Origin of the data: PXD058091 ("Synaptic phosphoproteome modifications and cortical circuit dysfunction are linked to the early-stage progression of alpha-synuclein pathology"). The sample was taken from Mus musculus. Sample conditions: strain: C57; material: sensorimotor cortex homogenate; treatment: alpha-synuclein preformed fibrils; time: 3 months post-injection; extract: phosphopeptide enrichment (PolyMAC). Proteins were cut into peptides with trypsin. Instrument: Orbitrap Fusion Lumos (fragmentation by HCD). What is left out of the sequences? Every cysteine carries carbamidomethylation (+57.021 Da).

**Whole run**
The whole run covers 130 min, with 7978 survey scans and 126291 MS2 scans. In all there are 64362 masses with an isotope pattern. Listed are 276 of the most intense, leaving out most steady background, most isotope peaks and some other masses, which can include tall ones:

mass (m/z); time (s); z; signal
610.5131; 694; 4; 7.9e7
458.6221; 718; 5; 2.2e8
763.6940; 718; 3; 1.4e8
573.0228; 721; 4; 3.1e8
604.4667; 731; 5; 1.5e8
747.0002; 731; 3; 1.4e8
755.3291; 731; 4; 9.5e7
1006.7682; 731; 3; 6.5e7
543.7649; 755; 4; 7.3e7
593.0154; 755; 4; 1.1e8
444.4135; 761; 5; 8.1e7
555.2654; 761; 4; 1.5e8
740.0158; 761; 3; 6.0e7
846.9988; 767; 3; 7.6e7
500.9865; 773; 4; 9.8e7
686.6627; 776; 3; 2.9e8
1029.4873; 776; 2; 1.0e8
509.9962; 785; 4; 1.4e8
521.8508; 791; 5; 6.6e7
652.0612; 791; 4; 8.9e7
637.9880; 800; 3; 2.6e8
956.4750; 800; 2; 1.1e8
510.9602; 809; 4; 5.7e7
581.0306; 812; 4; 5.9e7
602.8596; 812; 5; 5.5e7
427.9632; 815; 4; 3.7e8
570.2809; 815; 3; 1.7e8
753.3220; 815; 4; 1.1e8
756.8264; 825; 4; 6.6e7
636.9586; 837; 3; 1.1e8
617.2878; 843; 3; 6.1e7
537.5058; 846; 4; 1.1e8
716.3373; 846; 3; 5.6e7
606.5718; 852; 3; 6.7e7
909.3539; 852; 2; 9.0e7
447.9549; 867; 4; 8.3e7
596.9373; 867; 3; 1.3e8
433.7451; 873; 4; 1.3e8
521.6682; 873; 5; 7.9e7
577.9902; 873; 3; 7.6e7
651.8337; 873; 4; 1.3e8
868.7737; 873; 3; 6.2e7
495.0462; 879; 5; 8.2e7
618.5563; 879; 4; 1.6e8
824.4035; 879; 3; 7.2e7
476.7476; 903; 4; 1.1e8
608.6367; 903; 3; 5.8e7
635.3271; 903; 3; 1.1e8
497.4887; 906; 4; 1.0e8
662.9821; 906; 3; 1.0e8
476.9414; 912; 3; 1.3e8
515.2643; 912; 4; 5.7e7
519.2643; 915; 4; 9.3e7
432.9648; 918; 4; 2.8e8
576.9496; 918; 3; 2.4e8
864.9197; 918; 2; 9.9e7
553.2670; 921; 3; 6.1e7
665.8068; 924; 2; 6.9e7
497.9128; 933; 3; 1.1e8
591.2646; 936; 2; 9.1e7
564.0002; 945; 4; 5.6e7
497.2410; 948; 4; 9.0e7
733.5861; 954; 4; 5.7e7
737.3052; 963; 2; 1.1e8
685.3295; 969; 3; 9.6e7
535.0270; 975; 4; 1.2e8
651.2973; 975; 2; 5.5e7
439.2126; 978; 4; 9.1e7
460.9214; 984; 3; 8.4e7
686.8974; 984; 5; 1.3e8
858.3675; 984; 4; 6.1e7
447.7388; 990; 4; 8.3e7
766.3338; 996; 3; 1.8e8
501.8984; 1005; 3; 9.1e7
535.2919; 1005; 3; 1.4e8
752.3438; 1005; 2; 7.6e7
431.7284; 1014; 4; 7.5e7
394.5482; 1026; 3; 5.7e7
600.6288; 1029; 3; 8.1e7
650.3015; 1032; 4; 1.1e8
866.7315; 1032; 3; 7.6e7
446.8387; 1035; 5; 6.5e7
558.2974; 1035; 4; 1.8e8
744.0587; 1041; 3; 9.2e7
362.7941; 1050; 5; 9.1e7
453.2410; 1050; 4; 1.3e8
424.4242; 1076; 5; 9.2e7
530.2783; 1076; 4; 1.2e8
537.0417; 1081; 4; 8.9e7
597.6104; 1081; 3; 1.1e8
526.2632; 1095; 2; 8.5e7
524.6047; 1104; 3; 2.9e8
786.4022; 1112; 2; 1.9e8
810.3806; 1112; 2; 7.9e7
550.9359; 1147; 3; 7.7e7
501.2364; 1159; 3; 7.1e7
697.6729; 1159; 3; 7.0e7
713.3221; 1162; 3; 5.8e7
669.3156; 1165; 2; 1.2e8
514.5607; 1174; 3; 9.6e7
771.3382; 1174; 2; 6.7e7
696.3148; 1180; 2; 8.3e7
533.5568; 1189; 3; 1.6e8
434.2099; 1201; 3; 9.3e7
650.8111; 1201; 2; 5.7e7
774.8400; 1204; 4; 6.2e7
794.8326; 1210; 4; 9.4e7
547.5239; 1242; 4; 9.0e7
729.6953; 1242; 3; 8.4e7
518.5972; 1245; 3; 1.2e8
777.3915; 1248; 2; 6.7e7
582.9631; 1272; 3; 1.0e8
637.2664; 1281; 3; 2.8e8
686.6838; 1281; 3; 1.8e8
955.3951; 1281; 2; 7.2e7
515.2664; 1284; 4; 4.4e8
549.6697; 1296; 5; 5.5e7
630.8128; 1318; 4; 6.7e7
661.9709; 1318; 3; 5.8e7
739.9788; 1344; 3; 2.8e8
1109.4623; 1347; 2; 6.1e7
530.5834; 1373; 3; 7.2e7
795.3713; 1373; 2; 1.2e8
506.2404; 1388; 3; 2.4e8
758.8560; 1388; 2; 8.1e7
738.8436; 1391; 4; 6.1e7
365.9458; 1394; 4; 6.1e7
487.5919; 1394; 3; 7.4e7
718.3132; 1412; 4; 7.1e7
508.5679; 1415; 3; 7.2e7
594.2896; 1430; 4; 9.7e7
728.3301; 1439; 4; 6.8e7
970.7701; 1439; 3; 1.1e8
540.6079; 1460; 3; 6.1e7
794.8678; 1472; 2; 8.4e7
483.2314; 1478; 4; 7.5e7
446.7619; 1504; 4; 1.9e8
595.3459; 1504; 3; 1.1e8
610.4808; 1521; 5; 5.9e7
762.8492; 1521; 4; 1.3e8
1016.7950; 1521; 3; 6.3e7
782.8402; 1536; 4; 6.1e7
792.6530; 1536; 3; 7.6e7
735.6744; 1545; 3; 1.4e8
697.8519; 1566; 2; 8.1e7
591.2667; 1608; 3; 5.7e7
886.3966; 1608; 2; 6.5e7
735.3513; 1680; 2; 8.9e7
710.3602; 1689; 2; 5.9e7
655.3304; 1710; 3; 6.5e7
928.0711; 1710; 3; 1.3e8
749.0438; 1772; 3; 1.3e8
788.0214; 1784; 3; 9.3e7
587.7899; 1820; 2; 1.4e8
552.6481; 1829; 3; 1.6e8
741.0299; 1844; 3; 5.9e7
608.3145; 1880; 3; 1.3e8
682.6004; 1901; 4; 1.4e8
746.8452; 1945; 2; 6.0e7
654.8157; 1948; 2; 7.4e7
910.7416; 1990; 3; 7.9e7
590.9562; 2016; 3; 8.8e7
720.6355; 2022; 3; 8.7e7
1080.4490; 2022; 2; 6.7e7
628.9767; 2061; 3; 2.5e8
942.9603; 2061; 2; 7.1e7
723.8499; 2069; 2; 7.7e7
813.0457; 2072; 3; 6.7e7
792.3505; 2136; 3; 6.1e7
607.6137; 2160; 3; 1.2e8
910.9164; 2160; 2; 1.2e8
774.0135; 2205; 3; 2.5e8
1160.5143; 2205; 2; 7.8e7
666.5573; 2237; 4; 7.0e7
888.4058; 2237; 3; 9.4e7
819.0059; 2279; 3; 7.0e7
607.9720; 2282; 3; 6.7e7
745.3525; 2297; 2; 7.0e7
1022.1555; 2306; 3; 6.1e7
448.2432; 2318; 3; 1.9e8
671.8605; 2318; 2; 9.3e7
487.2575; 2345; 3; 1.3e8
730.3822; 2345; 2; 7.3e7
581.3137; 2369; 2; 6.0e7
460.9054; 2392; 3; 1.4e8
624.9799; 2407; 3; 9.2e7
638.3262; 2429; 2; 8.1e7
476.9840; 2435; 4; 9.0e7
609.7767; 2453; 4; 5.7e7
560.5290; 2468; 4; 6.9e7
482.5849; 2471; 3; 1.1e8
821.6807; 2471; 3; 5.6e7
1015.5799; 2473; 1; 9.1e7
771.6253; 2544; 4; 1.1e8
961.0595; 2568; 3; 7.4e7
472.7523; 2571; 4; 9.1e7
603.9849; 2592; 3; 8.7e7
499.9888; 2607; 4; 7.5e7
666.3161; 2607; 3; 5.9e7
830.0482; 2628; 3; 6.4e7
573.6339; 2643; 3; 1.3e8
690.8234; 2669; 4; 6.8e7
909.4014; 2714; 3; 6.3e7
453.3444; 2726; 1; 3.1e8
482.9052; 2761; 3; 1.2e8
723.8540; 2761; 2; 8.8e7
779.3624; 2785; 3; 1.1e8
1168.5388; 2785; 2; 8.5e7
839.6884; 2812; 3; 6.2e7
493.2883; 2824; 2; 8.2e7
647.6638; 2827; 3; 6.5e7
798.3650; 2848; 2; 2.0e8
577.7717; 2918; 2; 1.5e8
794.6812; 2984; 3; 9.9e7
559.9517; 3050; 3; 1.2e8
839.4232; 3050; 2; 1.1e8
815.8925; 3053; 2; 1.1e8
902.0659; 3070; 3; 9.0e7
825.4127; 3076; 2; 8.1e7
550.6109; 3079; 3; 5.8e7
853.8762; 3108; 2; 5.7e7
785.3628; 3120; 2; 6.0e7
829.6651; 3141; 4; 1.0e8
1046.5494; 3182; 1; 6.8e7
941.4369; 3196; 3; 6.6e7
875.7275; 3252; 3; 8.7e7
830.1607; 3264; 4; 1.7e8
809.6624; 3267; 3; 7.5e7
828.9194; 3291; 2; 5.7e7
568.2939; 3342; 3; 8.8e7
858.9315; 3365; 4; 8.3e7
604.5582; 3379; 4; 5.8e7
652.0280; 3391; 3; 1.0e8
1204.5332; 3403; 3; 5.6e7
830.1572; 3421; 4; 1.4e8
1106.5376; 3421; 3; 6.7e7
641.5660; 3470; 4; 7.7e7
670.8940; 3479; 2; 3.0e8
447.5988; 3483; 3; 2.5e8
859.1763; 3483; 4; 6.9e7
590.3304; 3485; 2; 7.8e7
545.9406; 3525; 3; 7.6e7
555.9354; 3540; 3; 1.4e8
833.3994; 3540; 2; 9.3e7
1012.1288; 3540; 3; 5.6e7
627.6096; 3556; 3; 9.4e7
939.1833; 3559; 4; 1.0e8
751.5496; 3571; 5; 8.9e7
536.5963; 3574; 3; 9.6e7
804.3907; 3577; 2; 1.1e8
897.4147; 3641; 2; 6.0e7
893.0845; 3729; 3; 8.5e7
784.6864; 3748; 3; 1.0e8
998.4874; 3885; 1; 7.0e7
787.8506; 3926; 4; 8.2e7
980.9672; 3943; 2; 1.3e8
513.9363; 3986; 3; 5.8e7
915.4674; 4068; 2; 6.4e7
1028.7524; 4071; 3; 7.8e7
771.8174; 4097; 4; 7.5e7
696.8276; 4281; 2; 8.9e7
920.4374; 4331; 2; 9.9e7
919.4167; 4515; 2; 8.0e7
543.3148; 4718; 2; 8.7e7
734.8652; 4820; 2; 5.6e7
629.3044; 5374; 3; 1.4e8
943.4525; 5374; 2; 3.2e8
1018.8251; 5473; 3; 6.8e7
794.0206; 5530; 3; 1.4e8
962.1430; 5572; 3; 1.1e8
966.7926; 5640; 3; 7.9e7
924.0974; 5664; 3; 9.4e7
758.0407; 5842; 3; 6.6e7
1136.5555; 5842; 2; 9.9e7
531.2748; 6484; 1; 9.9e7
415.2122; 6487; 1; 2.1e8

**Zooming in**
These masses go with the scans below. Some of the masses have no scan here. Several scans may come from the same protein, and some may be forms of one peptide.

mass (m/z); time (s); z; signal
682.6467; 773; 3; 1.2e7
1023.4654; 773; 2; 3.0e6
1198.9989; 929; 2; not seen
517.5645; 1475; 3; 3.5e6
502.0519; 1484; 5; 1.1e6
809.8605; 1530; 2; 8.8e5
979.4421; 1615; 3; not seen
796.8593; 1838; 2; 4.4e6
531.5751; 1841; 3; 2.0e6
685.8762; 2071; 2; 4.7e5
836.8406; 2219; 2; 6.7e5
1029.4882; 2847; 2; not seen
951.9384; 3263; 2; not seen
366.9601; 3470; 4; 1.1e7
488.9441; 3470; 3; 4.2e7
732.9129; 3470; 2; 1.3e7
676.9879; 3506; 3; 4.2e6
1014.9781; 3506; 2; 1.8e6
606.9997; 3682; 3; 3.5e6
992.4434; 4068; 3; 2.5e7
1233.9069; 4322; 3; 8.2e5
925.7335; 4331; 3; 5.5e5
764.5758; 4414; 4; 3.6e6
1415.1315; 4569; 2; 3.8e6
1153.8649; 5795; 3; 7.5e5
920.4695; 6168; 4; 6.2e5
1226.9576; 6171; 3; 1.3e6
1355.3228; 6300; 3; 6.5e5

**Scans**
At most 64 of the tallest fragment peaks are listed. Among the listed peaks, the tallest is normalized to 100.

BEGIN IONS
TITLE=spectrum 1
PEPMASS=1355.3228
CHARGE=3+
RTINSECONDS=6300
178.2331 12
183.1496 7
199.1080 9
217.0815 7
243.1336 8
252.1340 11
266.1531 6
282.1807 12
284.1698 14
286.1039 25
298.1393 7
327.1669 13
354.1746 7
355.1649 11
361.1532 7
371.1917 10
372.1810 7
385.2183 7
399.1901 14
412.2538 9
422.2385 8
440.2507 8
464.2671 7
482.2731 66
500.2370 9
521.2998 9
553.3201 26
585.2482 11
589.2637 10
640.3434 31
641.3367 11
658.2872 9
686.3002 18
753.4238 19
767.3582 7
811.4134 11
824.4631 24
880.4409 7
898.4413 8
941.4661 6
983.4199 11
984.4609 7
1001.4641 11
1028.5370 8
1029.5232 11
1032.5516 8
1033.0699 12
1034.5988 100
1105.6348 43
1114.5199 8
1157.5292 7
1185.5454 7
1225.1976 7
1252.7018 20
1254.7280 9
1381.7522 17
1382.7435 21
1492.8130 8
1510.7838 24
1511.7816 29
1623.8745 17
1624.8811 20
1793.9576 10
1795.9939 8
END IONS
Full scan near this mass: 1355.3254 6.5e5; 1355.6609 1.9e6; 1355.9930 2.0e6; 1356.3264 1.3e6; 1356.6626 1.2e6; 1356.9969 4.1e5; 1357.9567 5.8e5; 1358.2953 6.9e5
Ions assigned: 199.1080 = internal-PT | 217.0815 = b2 | 243.1336 = internal-LE | 282.1807 = internal-API | 284.1698 = y2 | 286.1039 = b3-H3PO4 | 327.1669 = internal-PTAG | 361.1532 = internal-CSL | 385.2183 = y3 | 399.1901 = b4-H3PO4 | 440.2507 = internal-PTAGL | 464.2671 = y4-H2O | 482.2731 = y4 | 500.2370 = b5-H3PO4 | 640.3434 = y6 | 686.3002 = b7-H3PO4 | 753.4238 = y7 | 824.4631 = y8 | 1034.5988 = y10 | 1105.6348 = y11 | 1114.5199 = b11-H3PO4 | 1252.7018 = y12 | 1381.7522 = y13 | 1382.7435 = y13 isotope | 1510.7838 = y14 | 1511.7816 = y14 isotope | 1623.8745 = y15 | 1624.8811 = y15 isotope | 1793.9576 = y17
Best match: TDS[Phospho]LTGEDSLLDCSLLSNPTAGLLEEFAPIALSAPTHK
Confidence: low
Could also be: TDSLTGEDSLLDCSLLS[Phospho]NPTAGLLEEFAPIALSAPTHK [very low]; TDSLTGEDS[Phospho]LLDCSLLSNPTAGLLEEFAPIALSAPTHK [very low]; TDSLTGEDSLLDCS[Phospho]LLSNPTAGLLEEFAPIALSAPTHK [very low]
Positional isomers that this scan does not fully resolve.
Source protein: AP2-associated protein kinase 1 (Aak1, Q3UHJ0)

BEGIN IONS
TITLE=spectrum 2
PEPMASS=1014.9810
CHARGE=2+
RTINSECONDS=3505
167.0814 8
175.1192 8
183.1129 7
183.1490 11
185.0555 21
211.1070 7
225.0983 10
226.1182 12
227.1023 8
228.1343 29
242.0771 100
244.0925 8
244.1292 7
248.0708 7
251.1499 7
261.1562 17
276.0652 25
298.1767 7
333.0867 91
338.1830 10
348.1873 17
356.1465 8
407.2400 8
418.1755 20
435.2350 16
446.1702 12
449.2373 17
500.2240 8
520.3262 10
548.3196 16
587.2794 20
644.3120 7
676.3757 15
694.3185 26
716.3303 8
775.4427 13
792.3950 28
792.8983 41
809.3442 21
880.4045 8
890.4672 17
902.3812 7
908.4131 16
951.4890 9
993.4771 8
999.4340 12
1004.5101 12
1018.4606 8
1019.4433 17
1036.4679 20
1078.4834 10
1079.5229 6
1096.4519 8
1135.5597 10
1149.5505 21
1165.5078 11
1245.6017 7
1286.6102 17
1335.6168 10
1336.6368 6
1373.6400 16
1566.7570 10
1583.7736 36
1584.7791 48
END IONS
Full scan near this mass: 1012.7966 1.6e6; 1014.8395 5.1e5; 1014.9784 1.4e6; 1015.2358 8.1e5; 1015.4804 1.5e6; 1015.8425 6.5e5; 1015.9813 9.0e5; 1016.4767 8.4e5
Ions assigned: 225.0983 = internal-SH | 228.1343 = internal-QV | 244.1292 = y2-NH3 | 248.0708 = a2 | 251.1499 = internal-HL | 261.1562 = y2 | 276.0652 = b2 | 298.1767 = internal-PLS | 333.0867 = b3 | 338.1830 = internal-LSH | 348.1873 = y3 | 418.1755 = a4 | 435.2350 = internal-PLSH | 446.1702 = b4 | 449.2373 = y4 | 548.3196 = internal-PLSHL | 676.3757 = internal-PLSHLQ | 694.3185 = y7 | 716.3303 = b14-H2O²⁺ | 792.3950 = y15²⁺ | 792.8983 = y15²⁺ isotope | 809.3442 = y8 | 880.4045 = b8 | 908.4131 = y9 | 993.4771 = b9 | 1018.4606 = y10-H2O | 1019.4433 = y10-NH3 | 1036.4679 = y10 | 1149.5505 = y11 | 1286.6102 = y12 | 1335.6168 = b12 | 1373.6400 = y13 | 1566.7570 = y15-NH3 | 1583.7736 = y15 | 1584.7791 = y15 isotope
Best match: DCGIPLSHLQVDGGMTSNK
Confidence: high
Source protein: Glycerol kinase (Gk, Q64516)

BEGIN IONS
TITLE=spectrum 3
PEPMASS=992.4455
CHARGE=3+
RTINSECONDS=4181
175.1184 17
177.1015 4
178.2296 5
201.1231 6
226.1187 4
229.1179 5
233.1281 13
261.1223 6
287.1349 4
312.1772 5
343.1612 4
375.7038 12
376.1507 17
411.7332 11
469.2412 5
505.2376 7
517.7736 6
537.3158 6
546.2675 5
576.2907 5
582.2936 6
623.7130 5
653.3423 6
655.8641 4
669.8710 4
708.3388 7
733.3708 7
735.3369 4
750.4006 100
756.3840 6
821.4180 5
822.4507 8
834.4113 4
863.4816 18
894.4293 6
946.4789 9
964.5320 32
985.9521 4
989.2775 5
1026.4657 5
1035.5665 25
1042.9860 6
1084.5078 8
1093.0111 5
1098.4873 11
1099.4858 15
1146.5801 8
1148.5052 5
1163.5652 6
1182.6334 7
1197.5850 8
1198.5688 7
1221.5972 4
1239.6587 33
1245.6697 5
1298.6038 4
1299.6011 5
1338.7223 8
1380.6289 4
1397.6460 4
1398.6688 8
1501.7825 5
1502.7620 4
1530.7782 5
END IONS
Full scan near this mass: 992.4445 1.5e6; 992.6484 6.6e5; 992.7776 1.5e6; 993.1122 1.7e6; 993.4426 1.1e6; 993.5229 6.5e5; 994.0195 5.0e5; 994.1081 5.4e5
Ions assigned: 175.1184 = y1 | 201.1231 = a2 | 229.1179 = b2 | 233.1281 = internal-PY-CO | 261.1223 = internal-PY | 312.1772 = y2 | 375.7038 = y6²⁺ | 376.1507 = internal-DPY | 576.2907 = internal-PNQVH | 653.3423 = y5 | 669.8710 = y12²⁺ | 733.3708 = y6-NH3 | 750.4006 = y6 | 863.4816 = y7 | 964.5320 = y8 | 1035.5665 = y9 | 1182.6334 = y10 | 1239.6587 = y11 | 1338.7223 = y12 | 1501.7825 = y13
Best match: LDPYDS[Phospho]SEDDKEYVGFATLPNQVHR
Confidence: very low
Could also be: LDPY[Phospho]DSSEDDKEYVGFATLPNQVHR [very low]; LDPYDSS[Phospho]EDDKEYVGFATLPNQVHR [very low]
Positional isomers that this scan does not fully resolve.
Source protein: Septin-4 (Septin4, P28661)

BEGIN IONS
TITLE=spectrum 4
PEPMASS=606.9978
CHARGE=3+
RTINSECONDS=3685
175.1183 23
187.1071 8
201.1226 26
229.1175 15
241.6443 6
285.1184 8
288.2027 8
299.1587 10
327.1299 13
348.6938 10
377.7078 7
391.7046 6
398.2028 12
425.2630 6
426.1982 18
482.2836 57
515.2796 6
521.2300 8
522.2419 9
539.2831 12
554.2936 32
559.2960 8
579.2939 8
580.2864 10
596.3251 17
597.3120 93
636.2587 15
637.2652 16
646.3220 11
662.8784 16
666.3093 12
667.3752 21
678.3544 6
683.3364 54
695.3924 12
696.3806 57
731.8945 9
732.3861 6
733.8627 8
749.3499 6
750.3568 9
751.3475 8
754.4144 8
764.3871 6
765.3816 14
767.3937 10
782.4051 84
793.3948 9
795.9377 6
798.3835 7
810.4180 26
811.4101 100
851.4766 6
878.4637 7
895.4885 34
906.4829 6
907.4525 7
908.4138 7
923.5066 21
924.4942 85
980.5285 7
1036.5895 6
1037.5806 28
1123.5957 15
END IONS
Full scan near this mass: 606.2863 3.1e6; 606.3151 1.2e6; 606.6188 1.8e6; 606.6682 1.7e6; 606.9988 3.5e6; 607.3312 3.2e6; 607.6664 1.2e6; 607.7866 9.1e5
Ions assigned: 175.1183 = y1 | 201.1226 = a2 | 229.1175 = b2 | 241.6443 = y4²⁺ | 288.2027 = y2 | 327.1299 = internal-PDN | 391.7046 = b7²⁺ | 425.2630 = y3 | 426.1982 = internal-PDNV | 482.2836 = y4 | 539.2831 = internal-PDNVL | 579.2939 = y5-NH3 | 596.3251 = y5 | 666.3093 = b6-NH3 | 683.3364 = b6 | 695.3924 = y6 | 764.3871 = b7-H2O | 765.3816 = b7-NH3 | 782.4051 = b7 | 793.3948 = y7-NH3 | 810.4180 = y7 | 878.4637 = b8-NH3 | 895.4885 = b8 | 906.4829 = y8-NH3 | 923.5066 = y8 | 1036.5895 = y9 | 1123.5957 = b10
Best match: DIKPDNVLLDVNGHIR picked at isotope +1
Confidence: fairly high
Source protein: Serine/threonine-protein kinase MRCK beta (Cdc42bpb, Q7TT50)
Probably co-isolated: KGTDIMYTGTLDCWR (3+, m/z 606.29): 515.2796 = b5 | 521.2300 = y3 | 636.2587 = y4 | 646.3220 = b6

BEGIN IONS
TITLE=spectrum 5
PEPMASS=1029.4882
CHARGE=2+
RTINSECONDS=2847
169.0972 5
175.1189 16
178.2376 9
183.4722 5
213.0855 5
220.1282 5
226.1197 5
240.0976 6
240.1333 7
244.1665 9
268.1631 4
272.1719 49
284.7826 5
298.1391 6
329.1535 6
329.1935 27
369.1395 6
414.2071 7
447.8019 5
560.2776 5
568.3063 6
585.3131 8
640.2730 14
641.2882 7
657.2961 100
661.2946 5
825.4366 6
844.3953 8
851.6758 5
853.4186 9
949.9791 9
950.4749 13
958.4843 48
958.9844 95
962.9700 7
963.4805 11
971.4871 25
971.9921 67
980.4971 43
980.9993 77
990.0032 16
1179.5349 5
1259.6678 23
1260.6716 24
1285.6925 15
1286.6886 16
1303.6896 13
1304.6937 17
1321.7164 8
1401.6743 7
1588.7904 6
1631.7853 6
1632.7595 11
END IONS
Ions assigned: 175.1189 = y1 | 298.1391 = internal-PAE | 329.1935 = y3 | 414.2071 = b4 | 640.2730 = b6-NH3 | 657.2961 = b6 | 853.4186 = b8 | 950.4749 = b9 | 980.4971 = parent-H3PO4²⁺ | 980.9993 = parent-H3PO4²⁺ isotope | 1303.6896 = y13-H3PO4 | 1304.6937 = y13-H3PO4 isotope | 1401.6743 = y13 | 1631.7853 = b16-H3PO4
Best match: RAGEQDPVPTPAELTS[Phospho]PGR
Confidence: low
Could also be: RAGEQDPVPT[Phospho]PAELTSPGR [very low]; RAGEQDPVPTPAELT[Phospho]SPGR [very low]
Positional isomers that this scan does not fully resolve.
Source protein: Sorbin and SH3 domain-containing protein 1 (Sorbs1, Q62417)

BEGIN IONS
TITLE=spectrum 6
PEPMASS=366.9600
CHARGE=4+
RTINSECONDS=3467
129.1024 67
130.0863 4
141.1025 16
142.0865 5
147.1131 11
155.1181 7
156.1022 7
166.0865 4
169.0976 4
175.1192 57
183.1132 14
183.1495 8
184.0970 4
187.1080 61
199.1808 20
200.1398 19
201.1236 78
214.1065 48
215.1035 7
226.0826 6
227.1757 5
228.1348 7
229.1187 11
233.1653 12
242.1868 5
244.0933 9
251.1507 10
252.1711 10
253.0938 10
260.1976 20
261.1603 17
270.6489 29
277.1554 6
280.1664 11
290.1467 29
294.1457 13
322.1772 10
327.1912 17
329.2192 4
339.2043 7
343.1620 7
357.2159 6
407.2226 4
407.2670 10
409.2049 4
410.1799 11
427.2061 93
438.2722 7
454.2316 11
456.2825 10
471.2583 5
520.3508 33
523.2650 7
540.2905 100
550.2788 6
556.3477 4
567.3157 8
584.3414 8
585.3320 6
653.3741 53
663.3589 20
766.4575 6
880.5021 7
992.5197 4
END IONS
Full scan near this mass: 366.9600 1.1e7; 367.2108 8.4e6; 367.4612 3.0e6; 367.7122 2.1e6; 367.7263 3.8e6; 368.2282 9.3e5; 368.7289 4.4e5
Ions assigned: 175.1192 = y1 | 199.1808 = internal-IL-CO | 200.1398 = internal-NI-CO | 201.1236 = a2 | 214.1065 = y3²⁺ | 226.0826 = internal-EN-H2O | 227.1757 = internal-IL | 228.1348 = internal-NI | 229.1187 = b2 | 242.1868 = internal-LK | 244.0933 = internal-EN | 251.1507 = internal-LH | 253.0938 = internal-HD | 270.6489 = y4²⁺ | 290.1467 = y2 | 327.1912 = y5²⁺ | 329.2192 = a3 | 339.2043 = b3-H2O | 343.1620 = internal-VEN | 357.2159 = b3 | 410.1799 = y3-NH3 | 427.2061 = y3 | 438.2722 = b4-H2O | 456.2825 = b4 | 471.2583 = internal-KVEN | 523.2650 = y4-NH3 | 540.2905 = y4 | 567.3157 = b5-H2O | 653.3741 = y5 | 766.4575 = y6 | 880.5021 = y7 | 992.5197 = y8-NH3
Best match: DLKVENILLHDR
Confidence: high
Source protein: AP2-associated protein kinase 1 (Aak1, Q3UHJ0)

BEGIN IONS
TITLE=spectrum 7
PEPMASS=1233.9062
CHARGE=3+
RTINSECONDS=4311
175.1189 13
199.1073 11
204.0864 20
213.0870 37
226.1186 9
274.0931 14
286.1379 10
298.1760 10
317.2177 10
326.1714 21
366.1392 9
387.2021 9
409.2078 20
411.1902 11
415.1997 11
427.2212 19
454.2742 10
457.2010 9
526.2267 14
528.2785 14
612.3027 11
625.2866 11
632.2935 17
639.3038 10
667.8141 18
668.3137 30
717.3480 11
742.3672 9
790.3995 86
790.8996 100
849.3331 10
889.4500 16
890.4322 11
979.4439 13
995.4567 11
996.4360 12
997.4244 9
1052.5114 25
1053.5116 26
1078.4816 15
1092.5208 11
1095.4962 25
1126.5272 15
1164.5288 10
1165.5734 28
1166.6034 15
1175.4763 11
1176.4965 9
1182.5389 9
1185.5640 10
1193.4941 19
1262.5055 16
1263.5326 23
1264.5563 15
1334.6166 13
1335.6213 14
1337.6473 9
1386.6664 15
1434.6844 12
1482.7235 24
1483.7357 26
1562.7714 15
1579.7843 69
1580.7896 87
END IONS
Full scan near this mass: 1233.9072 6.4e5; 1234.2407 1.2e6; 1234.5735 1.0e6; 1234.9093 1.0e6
Ions assigned: 286.1379 = internal-SPT | 317.2177 = y3 | 326.1714 = internal-PDI | 454.2742 = y4 | 457.2010 = b5 | 526.2267 = b6-H3PO4 | 528.2785 = internal-PPGYI | 790.3995 = y14²⁺ | 790.8996 = y14²⁺ isotope | 889.4500 = y8 | 996.4360 = b11-H3PO4 | 1052.5114 = y9 | 1053.5116 = y9 isotope | 1095.4962 = b12-H3PO4 | 1175.4763 = b12-H2O | 1182.5389 = b13-H3PO4 | 1193.4941 = b12 | 1262.5055 = b13-H2O | 1482.7235 = y13 | 1483.7357 = y13 isotope | 1562.7714 = y14-NH3 | 1579.7843 = y14 | 1580.7896 = y14 isotope
Best match: SPSANS[Phospho]PQSSAVSPTPDITSEPPGYIYSSNFHAVK
Confidence: low
Could also be: S[Phospho]PSANSPQSSAVSPTPDITSEPPGYIYSSNFHAVK [very low]; SPSANSPQSS[Phospho]AVSPTPDITSEPPGYIYSSNFHAVK [very low]; SPSANSPQS[Phospho]SAVSPTPDITSEPPGYIYSSNFHAVK [very low]
Positional isomers that this scan does not fully resolve.
Source protein: Sorbin and SH3 domain-containing protein 1 (Sorbs1, Q62417)

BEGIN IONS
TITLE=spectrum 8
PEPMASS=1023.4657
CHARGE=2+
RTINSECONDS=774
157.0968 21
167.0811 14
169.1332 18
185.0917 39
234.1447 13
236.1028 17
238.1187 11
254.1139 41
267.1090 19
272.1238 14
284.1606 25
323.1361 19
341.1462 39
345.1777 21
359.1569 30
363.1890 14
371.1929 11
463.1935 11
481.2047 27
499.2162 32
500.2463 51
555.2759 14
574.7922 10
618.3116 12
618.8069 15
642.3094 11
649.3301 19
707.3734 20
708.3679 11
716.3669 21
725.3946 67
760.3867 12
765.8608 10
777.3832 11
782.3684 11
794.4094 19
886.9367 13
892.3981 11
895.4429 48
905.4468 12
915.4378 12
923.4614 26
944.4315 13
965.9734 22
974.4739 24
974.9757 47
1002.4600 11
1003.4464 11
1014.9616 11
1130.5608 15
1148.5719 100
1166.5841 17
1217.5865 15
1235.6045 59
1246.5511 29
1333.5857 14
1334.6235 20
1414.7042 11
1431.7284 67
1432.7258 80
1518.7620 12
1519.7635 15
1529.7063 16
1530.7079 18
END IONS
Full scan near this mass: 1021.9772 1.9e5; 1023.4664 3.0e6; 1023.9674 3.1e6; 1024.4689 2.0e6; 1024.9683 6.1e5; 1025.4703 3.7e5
Ions assigned: 157.0968 = internal-PS-CO | 167.0811 = internal-PS-H2O | 185.0917 = internal-PS | 234.1447 = y2 | 238.1187 = b3-H2O | 254.1139 = internal-PSS-H2O | 267.1090 = internal-HE | 272.1238 = internal-PSS | 284.1606 = internal-SPV | 345.1777 = y3-H2O | 359.1569 = internal-PSSS | 363.1890 = y3 | 371.1929 = internal-SSPV | 499.2162 = b6-H2O | 500.2463 = y4 | 555.2759 = internal-PSSSPV | 574.7922 = y10-H3PO4²⁺ | 618.3116 = y11-H3PO4²⁺ | 708.3679 = y6-NH3 | 716.3669 = y13-H3PO4²⁺ | 725.3946 = y6 | 782.3684 = b9-H2O | 794.4094 = y7-H3PO4 | 892.3981 = y7 | 895.4429 = y17-H3PO4²⁺ | 923.4614 = y8-H3PO4 | 944.4315 = y17²⁺ | 974.4739 = parent-H3PO4²⁺ | 974.9757 = parent-H3PO4²⁺ isotope | 1014.9616 = parent-NH3²⁺ | 1148.5719 = y10-H3PO4 | 1235.6045 = y11-H3PO4 | 1246.5511 = y10 | 1333.5857 = y11 | 1431.7284 = y13-H3PO4 | 1432.7258 = y13-H3PO4 isotope | 1518.7620 = y14-H3PO4 | 1519.7635 = y14-H3PO4 isotope | 1529.7063 = y13 | 1530.7079 = y13 isotope
Best match: GTPSSSPVSPQES[Phospho]PKHESK
Confidence: high
Source protein: Sorbin and SH3 domain-containing protein 1 (Sorbs1, Q62417)

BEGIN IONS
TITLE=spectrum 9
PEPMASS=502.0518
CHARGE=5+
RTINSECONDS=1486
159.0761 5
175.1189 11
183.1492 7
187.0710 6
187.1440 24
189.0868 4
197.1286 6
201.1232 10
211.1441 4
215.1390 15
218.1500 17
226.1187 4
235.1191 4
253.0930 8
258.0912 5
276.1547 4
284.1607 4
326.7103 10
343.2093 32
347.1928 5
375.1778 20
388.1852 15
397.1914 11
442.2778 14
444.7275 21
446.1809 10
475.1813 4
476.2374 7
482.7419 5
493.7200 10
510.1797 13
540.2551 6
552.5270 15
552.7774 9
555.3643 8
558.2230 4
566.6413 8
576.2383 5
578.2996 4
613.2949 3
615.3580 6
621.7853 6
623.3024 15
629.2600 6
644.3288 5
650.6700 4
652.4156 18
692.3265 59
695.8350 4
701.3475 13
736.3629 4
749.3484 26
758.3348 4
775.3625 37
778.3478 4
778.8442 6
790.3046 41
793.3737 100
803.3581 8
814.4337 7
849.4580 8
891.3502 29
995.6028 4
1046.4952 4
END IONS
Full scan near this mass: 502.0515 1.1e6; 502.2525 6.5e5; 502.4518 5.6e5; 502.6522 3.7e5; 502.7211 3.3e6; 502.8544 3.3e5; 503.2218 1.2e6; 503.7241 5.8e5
Ions assigned: 159.0761 = a2 | 175.1189 = y1 | 187.0710 = b2 | 326.7103 = y6²⁺ | 343.2093 = y3 | 442.2778 = y4 | 555.3643 = y5 | 566.6413 = y16³⁺ | 615.3580 = y12²⁺ | 650.6700 = y18³⁺ | 652.4156 = y6 | 736.3629 = y20³⁺ | 849.4580 = y16²⁺ | 995.6028 = y10
Best match: ADLPCHDPQDQPHSAGKPLVPAR
Confidence: high
Source protein: a variant or close relative of Sorbin and SH3 domain-containing protein 1 (Sorbs1, Q62417)

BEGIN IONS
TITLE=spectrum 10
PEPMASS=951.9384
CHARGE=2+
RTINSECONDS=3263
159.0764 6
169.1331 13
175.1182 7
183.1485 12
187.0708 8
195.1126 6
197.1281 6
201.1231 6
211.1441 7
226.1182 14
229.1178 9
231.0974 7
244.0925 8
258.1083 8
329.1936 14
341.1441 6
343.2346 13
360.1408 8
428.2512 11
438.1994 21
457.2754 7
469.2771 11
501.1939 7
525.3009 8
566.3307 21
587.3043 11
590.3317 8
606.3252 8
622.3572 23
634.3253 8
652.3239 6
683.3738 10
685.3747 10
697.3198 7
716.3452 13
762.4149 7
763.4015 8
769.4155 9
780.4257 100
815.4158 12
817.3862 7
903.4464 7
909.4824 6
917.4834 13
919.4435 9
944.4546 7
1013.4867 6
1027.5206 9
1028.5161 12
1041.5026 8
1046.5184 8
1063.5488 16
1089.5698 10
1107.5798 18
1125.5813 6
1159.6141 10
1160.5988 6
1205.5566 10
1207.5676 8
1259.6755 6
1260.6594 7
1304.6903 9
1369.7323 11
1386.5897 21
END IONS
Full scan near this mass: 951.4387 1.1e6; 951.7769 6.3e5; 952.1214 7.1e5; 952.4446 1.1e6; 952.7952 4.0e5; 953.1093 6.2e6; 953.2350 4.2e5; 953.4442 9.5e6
Ions assigned: 175.1182 = y1 | 258.1083 = b3 | 329.1936 = y3 | 501.1939 = b5 | 697.3198 = b7 | 909.4824 = y9-H3PO4 | 1107.5798 = y11-H3PO4 | 1205.5566 = y11
Best match: AGEQDPVPTPAELTS[Phospho]PGR picked at isotope +1
Confidence: medium
Could also be: AGEQDPVPTPAELT[Phospho]SPGR picked at isotope +1 [very low]
Positional isomers that this scan does not fully resolve.
Source protein: Sorbin and SH3 domain-containing protein 1 (Sorbs1, Q62417)

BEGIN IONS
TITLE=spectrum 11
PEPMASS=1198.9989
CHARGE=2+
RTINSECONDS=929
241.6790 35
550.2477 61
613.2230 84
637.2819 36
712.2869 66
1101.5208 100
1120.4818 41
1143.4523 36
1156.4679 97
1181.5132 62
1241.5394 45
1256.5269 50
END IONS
Ions assigned: 550.2477 = y6 | 613.2230 = b6 | 637.2819 = y7 | 712.2869 = b7 | 1156.4679 = y14 | 1241.5394 = b12
Best match: GSDHTDVCGNVVGSSGGSSSSGGSDK
Confidence: low
Source protein: Leucine zipper putative tumor suppressor 3 (Lzts3, A2AHG0), if the peptide is right

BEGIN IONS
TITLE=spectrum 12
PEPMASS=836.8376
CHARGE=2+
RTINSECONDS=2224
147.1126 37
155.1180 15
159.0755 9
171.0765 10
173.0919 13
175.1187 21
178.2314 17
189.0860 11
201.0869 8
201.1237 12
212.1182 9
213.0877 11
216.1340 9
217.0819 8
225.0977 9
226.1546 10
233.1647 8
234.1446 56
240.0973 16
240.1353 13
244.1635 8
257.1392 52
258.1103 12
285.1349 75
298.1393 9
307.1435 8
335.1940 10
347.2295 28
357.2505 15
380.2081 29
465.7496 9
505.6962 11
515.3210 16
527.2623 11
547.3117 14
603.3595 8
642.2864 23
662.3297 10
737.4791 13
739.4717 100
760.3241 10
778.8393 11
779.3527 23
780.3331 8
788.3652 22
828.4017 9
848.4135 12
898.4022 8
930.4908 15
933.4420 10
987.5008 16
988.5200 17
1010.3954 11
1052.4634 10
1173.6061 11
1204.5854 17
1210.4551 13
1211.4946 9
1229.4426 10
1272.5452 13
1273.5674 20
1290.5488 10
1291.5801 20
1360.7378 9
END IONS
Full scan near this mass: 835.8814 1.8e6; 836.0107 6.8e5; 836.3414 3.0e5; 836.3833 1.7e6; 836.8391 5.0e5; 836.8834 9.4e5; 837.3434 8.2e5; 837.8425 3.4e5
Ions assigned: 147.1126 = y1 | 216.1340 = y2-H2O | 234.1446 = y2 | 257.1392 = a2 | 285.1349 = b2 | 347.2295 = y3 | 380.2081 = b3-H2O | 527.2623 = b4 | 547.3117 = y5 | 642.2864 = b5 | 662.3297 = y6
Best match: HFLEDS[Phospho]SDDAELSK
Confidence: low
Could also be: HFLEDSS[Phospho]DDAELSK [very low]
Positional isomers that this scan does not fully resolve.
Source protein: Septin-4 (Septin4, P28661)

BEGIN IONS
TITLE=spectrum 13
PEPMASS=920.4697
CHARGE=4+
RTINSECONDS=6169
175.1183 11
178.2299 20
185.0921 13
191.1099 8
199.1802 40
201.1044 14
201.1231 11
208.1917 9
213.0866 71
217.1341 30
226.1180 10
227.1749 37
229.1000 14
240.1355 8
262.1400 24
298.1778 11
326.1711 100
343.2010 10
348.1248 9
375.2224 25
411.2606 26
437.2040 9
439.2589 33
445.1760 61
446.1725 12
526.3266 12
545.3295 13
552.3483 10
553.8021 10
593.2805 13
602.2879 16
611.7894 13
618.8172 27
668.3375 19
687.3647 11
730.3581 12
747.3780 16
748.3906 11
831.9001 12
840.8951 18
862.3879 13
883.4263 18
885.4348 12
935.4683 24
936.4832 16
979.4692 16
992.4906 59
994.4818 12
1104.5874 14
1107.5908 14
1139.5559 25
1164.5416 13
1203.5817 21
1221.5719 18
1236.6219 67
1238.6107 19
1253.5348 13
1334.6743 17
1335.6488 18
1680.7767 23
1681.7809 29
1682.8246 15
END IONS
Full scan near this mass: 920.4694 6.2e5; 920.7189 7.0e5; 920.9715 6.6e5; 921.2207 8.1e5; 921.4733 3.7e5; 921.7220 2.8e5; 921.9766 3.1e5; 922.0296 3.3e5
Ions assigned: 185.0921 = internal-PD-CO | 199.1802 = a2 | 201.1044 = internal-PM-CO | 201.1231 = internal-SL | 213.0866 = internal-PD | 227.1749 = b2 | 229.1000 = internal-PM | 262.1400 = y2 | 326.1711 = internal-LPD | 348.1248 = internal-MTD | 375.2224 = y3 | 439.2589 = internal-LLPD | 445.1760 = internal-PMTD | 526.3266 = b5 | 545.3295 = y5 | 602.2879 = b11-H2O²⁺ | 618.8172 = y12²⁺ | 730.3581 = y7-NH3 | 747.3780 = y7 | 831.9001 = y16-H2O²⁺ | 840.8951 = y16²⁺ | 935.4683 = y9 | 992.4906 = y10 | 1139.5559 = y11 | 1203.5817 = b11-H2O | 1221.5719 = b11 | 1236.6219 = y12 | 1334.6743 = b12 | 1680.7767 = y16 | 1681.7809 = y16 isotope
Best match: LIEGLKS[Phospho]PDTSLLLPDLLPMTDPFGSTSDAVIDK
Confidence: fairly high
Source protein: AP2-associated protein kinase 1 (Aak1, Q3UHJ0)

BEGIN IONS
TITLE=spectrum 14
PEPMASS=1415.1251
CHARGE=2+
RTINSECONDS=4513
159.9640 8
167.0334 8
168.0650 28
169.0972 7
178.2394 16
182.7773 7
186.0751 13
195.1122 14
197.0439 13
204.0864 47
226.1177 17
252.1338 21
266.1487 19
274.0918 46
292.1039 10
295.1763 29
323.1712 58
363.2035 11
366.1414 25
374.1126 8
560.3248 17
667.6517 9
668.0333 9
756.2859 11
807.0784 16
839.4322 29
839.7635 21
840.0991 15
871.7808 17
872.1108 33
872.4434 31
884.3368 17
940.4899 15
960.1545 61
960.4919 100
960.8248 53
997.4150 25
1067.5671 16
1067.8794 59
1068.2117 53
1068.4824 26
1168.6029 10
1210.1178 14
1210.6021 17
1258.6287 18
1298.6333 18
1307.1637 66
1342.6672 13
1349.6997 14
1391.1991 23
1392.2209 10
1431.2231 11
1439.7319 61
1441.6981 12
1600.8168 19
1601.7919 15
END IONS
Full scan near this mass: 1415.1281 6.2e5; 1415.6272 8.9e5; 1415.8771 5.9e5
Ions assigned: no ion series assigned
Best match: none found

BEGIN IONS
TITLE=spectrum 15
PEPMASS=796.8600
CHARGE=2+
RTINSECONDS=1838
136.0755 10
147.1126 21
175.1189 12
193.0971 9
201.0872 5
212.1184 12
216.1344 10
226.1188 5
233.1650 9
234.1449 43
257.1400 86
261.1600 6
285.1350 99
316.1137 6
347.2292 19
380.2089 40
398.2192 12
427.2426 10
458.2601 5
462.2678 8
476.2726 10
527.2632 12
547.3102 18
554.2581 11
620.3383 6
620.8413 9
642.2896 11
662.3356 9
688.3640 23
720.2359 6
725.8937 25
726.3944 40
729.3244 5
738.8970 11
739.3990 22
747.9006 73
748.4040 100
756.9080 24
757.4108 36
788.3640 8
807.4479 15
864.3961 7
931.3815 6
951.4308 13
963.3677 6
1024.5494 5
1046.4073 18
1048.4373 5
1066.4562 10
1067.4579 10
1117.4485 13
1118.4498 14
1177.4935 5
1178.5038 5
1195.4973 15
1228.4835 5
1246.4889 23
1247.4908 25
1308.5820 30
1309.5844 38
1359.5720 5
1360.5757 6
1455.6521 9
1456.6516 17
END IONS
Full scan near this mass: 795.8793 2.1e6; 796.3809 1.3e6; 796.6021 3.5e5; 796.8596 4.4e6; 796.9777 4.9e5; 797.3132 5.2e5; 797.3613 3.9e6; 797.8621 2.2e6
Ions assigned: 147.1126 = y1 | 201.0872 = internal-AE | 216.1344 = y2-H2O | 233.1650 = internal-FL-CO | 234.1449 = y2 | 257.1400 = a2 | 261.1600 = internal-FL | 285.1350 = b2 | 316.1137 = internal-DAE | 347.2292 = y3 | 380.2089 = b3-H2O | 398.2192 = b3 | 458.2601 = y4-H2O | 476.2726 = y4 | 527.2632 = b4 | 547.3102 = y5 | 642.2896 = b5 | 662.3356 = y6 | 729.3244 = b6 | 864.3961 = y8 | 931.3815 = b8 | 951.4308 = y9 | 1046.4073 = b9 | 1048.4373 = y10-H2O | 1066.4562 = y10 | 1067.4579 = y10 isotope | 1117.4485 = b10 | 1118.4498 = b10 isotope | 1177.4935 = y11-H2O | 1178.5038 = y11-H2O isotope | 1195.4973 = y11 | 1228.4835 = b11-H2O | 1246.4889 = b11 | 1247.4908 = b11 isotope | 1308.5820 = y12 | 1309.5844 = y12 isotope | 1359.5720 = b12 | 1360.5757 = b12 isotope | 1455.6521 = y13
Best match: HFLEDSSDDAELSK
Confidence: high
Source protein: Septin-4 (Septin4, P28661)

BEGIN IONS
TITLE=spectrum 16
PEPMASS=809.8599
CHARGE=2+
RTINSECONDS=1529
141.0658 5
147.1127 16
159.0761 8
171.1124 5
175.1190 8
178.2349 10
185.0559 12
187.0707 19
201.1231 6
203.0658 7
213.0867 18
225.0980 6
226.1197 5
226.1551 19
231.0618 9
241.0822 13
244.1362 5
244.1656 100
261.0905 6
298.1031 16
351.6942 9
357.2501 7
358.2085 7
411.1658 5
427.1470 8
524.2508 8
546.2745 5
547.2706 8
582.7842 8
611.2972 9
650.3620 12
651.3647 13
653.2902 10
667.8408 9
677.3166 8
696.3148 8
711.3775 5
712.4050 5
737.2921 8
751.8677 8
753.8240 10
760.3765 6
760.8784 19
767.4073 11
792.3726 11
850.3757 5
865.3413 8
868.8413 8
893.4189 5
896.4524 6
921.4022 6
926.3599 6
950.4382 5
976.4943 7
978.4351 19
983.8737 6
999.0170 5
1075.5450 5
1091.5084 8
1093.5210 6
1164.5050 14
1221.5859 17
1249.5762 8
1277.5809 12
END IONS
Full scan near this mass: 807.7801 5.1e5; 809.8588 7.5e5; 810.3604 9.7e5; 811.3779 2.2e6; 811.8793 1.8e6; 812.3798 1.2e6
Ions assigned: 147.1127 = y1 | 159.0761 = a2 | 171.1124 = internal-LG | 187.0707 = b2 | 226.1551 = y2-H2O | 244.1656 = y2 | 357.2501 = y3 | 411.1658 = internal-GSEH | 547.2706 = y10-H3PO4²⁺ | 582.7842 = y11-H3PO4²⁺ | 611.2972 = y12-H3PO4²⁺ | 667.8408 = y13-H3PO4²⁺ | 760.8784 = parent-H3PO4²⁺ | 767.4073 = y7 | 896.4524 = y8 | 1093.5210 = y10-H3PO4 | 1164.5050 = b12-H3PO4 | 1221.5859 = y12-H3PO4 | 1277.5809 = b13-H3PO4
Best match: GELGAS[Phospho]QEGSEHIPK
Confidence: high
Source protein: Sorbin and SH3 domain-containing protein 1 (Sorbs1, Q62417)

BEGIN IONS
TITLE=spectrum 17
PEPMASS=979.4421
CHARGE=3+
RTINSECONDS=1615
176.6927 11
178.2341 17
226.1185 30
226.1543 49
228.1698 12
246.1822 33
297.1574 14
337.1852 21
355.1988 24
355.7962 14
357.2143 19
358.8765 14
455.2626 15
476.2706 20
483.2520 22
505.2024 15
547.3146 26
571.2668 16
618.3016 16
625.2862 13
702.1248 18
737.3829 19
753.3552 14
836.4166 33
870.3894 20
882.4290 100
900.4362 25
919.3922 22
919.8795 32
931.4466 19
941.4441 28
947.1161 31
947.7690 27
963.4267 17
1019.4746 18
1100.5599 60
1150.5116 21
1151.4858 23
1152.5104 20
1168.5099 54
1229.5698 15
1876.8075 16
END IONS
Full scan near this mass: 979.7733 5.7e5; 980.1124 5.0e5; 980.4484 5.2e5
Ions assigned: no ion series assigned
Best match: no confident match

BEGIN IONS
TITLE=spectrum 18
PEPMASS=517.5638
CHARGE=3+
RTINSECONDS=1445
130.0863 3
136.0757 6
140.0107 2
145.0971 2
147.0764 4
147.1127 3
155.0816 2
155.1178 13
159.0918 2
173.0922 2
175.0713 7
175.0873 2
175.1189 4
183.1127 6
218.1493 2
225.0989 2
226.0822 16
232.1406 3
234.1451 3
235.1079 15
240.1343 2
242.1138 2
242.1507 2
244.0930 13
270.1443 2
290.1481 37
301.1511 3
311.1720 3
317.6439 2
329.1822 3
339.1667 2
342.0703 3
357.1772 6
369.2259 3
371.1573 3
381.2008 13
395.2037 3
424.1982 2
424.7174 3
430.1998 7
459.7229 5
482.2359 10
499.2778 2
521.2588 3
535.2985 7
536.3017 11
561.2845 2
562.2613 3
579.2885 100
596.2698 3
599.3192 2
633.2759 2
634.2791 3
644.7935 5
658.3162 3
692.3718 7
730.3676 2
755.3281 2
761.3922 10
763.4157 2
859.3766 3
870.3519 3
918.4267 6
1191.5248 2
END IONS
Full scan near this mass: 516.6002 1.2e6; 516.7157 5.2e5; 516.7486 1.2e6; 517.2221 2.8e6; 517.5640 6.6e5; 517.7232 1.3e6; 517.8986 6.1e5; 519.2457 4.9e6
Ions assigned: 130.0863 = y1-NH3 | 136.0757 = imm. Y | 147.1127 = y1 | 173.0922 = y3-H2O²⁺ | 234.1451 = y2 | 235.1079 = a2 | 430.1998 = y12³⁺ | 459.7229 = y8²⁺ | 521.2588 = y5 | 596.2698 = y11²⁺ | 644.7935 = y12²⁺ | 658.3162 = y6 | 918.4267 = y8 | 1191.5248 = y11
Best match: DFPGSEPYHSAESK
Confidence: fairly high
Source protein: Septin-4 (Septin4, P28661)

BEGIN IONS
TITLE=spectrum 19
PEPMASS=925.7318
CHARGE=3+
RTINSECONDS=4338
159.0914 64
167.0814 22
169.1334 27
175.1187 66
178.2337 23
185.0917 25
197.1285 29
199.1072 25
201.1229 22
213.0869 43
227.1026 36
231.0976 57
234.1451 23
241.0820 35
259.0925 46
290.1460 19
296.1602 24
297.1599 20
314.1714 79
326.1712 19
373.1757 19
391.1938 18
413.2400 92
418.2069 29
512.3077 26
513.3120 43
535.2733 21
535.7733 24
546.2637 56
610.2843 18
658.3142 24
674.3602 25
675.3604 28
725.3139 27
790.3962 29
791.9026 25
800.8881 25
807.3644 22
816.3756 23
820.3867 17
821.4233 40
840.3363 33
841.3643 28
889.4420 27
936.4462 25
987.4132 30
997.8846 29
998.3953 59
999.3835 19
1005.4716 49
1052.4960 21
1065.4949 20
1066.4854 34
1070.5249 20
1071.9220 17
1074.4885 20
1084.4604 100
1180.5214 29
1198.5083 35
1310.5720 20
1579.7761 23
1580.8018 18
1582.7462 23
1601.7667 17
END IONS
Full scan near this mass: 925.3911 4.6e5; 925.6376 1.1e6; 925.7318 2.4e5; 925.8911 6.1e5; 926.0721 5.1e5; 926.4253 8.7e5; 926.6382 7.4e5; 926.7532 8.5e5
Ions assigned: 159.0914 = imm. W | 234.1451 = y2 | 610.2843 = y5 | 658.3142 = b6 | 725.3139 = y6 | 840.3363 = y7 | 987.4132 = y8 | 1084.4604 = y9 | 1198.5083 = y10
Best match: TSQQNVSNASEGSTWNPFDDDNFSK
Confidence: fairly high
Source protein: AP2-associated protein kinase 1 (Aak1, Q3UHJ0)

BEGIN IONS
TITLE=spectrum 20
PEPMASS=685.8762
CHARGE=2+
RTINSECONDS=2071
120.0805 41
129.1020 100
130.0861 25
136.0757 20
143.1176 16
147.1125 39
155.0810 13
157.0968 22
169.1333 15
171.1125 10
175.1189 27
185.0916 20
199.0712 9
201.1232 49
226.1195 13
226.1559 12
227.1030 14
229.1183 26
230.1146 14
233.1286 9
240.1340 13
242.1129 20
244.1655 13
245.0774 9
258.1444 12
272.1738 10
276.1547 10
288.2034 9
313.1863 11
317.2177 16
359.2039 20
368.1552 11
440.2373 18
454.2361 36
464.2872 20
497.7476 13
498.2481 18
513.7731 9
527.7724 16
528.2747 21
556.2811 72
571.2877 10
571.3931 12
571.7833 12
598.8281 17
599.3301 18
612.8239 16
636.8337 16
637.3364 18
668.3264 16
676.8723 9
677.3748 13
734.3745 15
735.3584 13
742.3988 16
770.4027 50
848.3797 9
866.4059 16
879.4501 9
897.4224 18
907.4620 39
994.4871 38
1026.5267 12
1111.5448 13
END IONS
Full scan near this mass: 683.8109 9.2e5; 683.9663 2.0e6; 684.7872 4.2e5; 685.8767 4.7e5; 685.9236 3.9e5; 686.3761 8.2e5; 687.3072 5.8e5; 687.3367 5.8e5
Ions assigned: 120.0805 = imm. F | 129.1020 = y1-H2O | 130.0861 = y1-NH3 | 147.1125 = y1 | 317.2177 = y3 | 454.2361 = b7²⁺ | 464.2872 = y4 | 527.7724 = b8²⁺ | 528.2747 = b4 | 556.2811 = b9²⁺ | 612.8239 = b10²⁺ | 676.8723 = parent-H2O²⁺ | 677.3748 = parent-H2O²⁺ isotope | 770.4027 = b6 | 907.4620 = b7 | 1111.5448 = b9
Best match: IREEIEHFGIK
Confidence: high
Source protein: Septin-4 (Septin4, P28661)

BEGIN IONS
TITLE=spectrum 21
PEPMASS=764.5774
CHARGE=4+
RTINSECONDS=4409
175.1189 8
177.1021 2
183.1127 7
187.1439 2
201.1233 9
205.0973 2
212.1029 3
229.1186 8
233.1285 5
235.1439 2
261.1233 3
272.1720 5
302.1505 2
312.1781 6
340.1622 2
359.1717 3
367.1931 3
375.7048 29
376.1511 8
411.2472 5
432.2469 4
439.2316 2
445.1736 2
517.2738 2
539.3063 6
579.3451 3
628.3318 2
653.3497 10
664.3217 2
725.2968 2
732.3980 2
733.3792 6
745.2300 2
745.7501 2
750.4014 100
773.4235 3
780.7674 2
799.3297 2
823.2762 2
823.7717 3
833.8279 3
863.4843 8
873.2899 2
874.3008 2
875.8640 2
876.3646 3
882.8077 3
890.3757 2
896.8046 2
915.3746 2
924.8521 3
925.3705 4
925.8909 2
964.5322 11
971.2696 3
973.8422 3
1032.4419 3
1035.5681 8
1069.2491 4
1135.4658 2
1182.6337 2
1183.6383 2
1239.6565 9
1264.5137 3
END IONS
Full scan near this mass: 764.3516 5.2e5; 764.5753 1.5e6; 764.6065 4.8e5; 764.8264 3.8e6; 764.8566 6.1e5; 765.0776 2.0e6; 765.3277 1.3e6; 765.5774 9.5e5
Ions assigned: 175.1189 = y1 | 177.1021 = internal-GF-CO | 201.1233 = a2 | 205.0973 = internal-GF | 212.1029 = internal-PN | 229.1186 = b2 | 233.1285 = internal-PY-CO | 261.1233 = internal-PY | 312.1781 = y2 | 340.1622 = internal-PNQ | 367.1931 = y6-NH3²⁺ | 375.7048 = y6²⁺ | 376.1511 = internal-DPY | 411.2472 = y3 | 432.2469 = y7²⁺ | 439.2316 = internal-PNQV | 539.3063 = y4 | 653.3497 = y5 | 733.3792 = y6-NH3 | 750.4014 = y6 | 863.4843 = y7 | 964.5322 = y8 | 1035.5681 = y9 | 1182.6337 = y10 | 1183.6383 = y10 isotope | 1239.6565 = y11
Best match: LDPYDS[Phospho]S[Phospho]EDDKEYVGFATLPNQVHR
Confidence: very low
Could also be: LDPY[Phospho]DSS[Phospho]EDDKEYVGFATLPNQVHR [very low]; LDPY[Phospho]DS[Phospho]SEDDKEYVGFATLPNQVHR [very low]; LDPYDS[Phospho]SEDDKEY[Phospho]VGFATLPNQVHR [very low]
Positional isomers that this scan does not fully resolve.
Source protein: Septin-4 (Septin4, P28661), if the peptide is right

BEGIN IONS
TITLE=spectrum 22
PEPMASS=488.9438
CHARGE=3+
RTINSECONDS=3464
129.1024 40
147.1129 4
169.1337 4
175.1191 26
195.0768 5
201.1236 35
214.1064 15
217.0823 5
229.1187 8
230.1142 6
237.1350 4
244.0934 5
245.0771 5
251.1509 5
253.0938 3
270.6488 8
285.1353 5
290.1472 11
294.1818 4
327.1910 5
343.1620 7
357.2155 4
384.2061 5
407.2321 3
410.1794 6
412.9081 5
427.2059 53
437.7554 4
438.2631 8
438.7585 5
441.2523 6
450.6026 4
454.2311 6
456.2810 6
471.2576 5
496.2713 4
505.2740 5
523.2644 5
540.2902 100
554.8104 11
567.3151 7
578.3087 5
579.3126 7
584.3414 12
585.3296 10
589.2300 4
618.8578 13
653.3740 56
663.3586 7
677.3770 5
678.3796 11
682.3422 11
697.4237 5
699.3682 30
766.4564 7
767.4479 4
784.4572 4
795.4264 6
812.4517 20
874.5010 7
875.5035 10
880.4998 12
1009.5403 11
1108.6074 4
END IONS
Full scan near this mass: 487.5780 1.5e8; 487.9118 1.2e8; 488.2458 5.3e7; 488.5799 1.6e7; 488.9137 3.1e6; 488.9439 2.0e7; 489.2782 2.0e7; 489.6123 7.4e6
The same neutral mass as scan 6, at another charge and at about the same time. Recurring here: scan 6's y3, y3²⁺, y4, y4²⁺, y5, y5²⁺, y6 and y7.
Ions assigned: 175.1191 = y1 | 201.1236 = a2 | 214.1064 = y3²⁺ | 229.1187 = b2 | 244.0934 = internal-EN | 251.1509 = internal-LH | 253.0938 = internal-HD | 270.6488 = y4²⁺ | 290.1472 = y2 | 327.1910 = y5²⁺ | 343.1620 = internal-VEN | 357.2155 = b3 | 410.1794 = y3-NH3 | 412.9081 = y10³⁺ | 427.2059 = y3 | 450.6026 = y11³⁺ | 456.2810 = b4 | 471.2576 = internal-KVEN | 496.2713 = y8-H2O²⁺ | 505.2740 = y8²⁺ | 523.2644 = y4-NH3 | 540.2902 = y4 | 554.8104 = y9²⁺ | 567.3151 = b5-H2O | 585.3296 = b5 | 618.8578 = y10²⁺ | 653.3740 = y5 | 682.3422 = b6-NH3 | 699.3682 = b6 | 766.4564 = y6 | 784.4572 = a7 | 795.4264 = b7-NH3 | 812.4517 = b7 | 880.4998 = y7 | 1009.5403 = y8 | 1108.6074 = y9
Best match: DLKVENILLHDR
Confidence: high
Source protein: AP2-associated protein kinase 1 (Aak1, Q3UHJ0)

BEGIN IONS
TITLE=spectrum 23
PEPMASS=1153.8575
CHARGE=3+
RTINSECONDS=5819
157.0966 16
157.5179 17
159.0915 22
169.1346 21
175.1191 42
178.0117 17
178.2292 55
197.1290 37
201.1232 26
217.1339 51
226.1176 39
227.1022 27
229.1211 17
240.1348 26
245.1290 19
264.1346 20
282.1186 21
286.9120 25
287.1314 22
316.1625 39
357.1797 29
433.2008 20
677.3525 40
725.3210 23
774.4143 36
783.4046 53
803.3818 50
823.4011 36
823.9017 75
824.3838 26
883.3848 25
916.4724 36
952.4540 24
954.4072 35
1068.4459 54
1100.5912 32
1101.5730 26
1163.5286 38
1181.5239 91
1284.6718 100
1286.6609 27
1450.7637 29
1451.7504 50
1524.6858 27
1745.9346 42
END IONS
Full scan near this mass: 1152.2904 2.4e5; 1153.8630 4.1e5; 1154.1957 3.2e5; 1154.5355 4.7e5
Ions assigned: 175.1191 = y1 | 217.1339 = internal-PF-CO | 245.1290 = internal-PF | 282.1186 = b3 | 287.1314 = y2-NH3 | 316.1625 = internal-PFA | 433.2008 = y3 | 677.3525 = y12-H2O²⁺ | 725.3210 = b8 | 774.4143 = y14-H2O²⁺ | 783.4046 = y14²⁺ | 803.3818 = y6 | 916.4724 = y7 | 954.4072 = b11 | 1068.4459 = b13 | 1100.5912 = y9 | 1163.5286 = b14-H2O | 1181.5239 = b14 | 1284.6718 = y11 | 1450.7637 = y13-H2O | 1451.7504 = y13-NH3 | 1524.6858 = y30-NH3²⁺
Best match: SGHLGSGEGGN[Deamidated]GGLPFAACS[Phospho]PPSPSALIQELEER
Confidence: fairly high
Source protein: Leucine zipper putative tumor suppressor 3 (Lzts3, A2AHG0)

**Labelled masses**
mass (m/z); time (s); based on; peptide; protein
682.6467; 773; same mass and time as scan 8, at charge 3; GTPSSSPVSPQES[Phospho]PKHESK; Sorbs1
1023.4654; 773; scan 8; GTPSSSPVSPQES[Phospho]PKHESK; Sorbs1
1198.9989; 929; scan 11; GSDHTDVCGNVVGSSGGSSSSGGSDK (uncertain); Lzts3, if the peptide is right
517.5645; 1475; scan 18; DFPGSEPYHSAESK; Septin4
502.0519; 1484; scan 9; ADLPCHDPQDQPHSAGKPLVPAR; a variant or close relative of Sorbs1
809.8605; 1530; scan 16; GELGAS[Phospho]QEGSEHIPK; Sorbs1
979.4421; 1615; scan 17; unassigned; -
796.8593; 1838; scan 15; HFLEDSSDDAELSK; Septin4
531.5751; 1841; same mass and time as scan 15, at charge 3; HFLEDSSDDAELSK; Septin4
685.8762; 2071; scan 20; IREEIEHFGIK; Septin4
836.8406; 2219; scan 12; HFLEDS[Phospho]SDDAELSK (site uncertain); Septin4
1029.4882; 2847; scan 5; RAGEQDPVPTPAELTS[Phospho]PGR (site uncertain); Sorbs1
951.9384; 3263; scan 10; AGEQDPVPTPAELTS[Phospho]PGR picked at isotope +1 (site uncertain); Sorbs1
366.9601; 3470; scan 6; DLKVENILLHDR; Aak1
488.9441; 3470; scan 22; DLKVENILLHDR; Aak1
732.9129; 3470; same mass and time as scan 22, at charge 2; DLKVENILLHDR; Aak1
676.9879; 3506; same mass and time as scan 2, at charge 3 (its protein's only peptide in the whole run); DCGIPLSHLQVDGGMTSNK; Gk (rests on one peptide)
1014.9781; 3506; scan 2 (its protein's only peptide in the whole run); DCGIPLSHLQVDGGMTSNK; Gk (rests on one peptide)
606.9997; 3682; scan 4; DIKPDNVLLDVNGHIR picked at isotope +1; Cdc42bpb
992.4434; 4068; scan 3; LDPYDS[Phospho]SEDDKEYVGFATLPNQVHR (site uncertain); Septin4
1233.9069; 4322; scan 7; SPSANS[Phospho]PQSSAVSPTPDITSEPPGYIYSSNFHAVK (site uncertain); Sorbs1
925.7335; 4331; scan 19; TSQQNVSNASEGSTWNPFDDDNFSK; Aak1
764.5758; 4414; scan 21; LDPYDS[Phospho]S[Phospho]EDDKEYVGFATLPNQVHR (only a guess); Septin4, if the peptide is right
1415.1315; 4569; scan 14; unassigned; -
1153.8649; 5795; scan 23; SGHLGSGEGGN[Deamidated]GGLPFAACS[Phospho]PPSPSALIQELEER; Lzts3
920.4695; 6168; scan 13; LIEGLKS[Phospho]PDTSLLLPDLLPMTDPFGSTSDAVIDK; Aak1
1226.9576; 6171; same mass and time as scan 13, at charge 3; LIEGLKS[Phospho]PDTSLLLPDLLPMTDPFGSTSDAVIDK; Aak1
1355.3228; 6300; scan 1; TDS[Phospho]LTGEDSLLDCSLLSNPTAGLLEEFAPIALSAPTHK (site uncertain); Aak1

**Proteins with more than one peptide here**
- Scans 1, 6, 13, 19 and 22: 4 peptides of AP2-associated protein kinase 1 (Aak1, Q3UHJ0). These scans cover residues 176-187, 679-703, 789-822 and 854-891 of its 959 residues.
- Scans 3, 12, 15, 18 and 20: 4 peptides of Septin-4 (Septin4, P28661). These scans cover residues 23-36, 40-53, 112-136 and 306-316 of its 478 residues. Scan 21 may belong here too.
- Scans 5, 7, 8, 9, 10 and 16: 6 peptides of Sorbin and SH3 domain-containing protein 1 (Sorbs1, Q62417) or of its close relatives.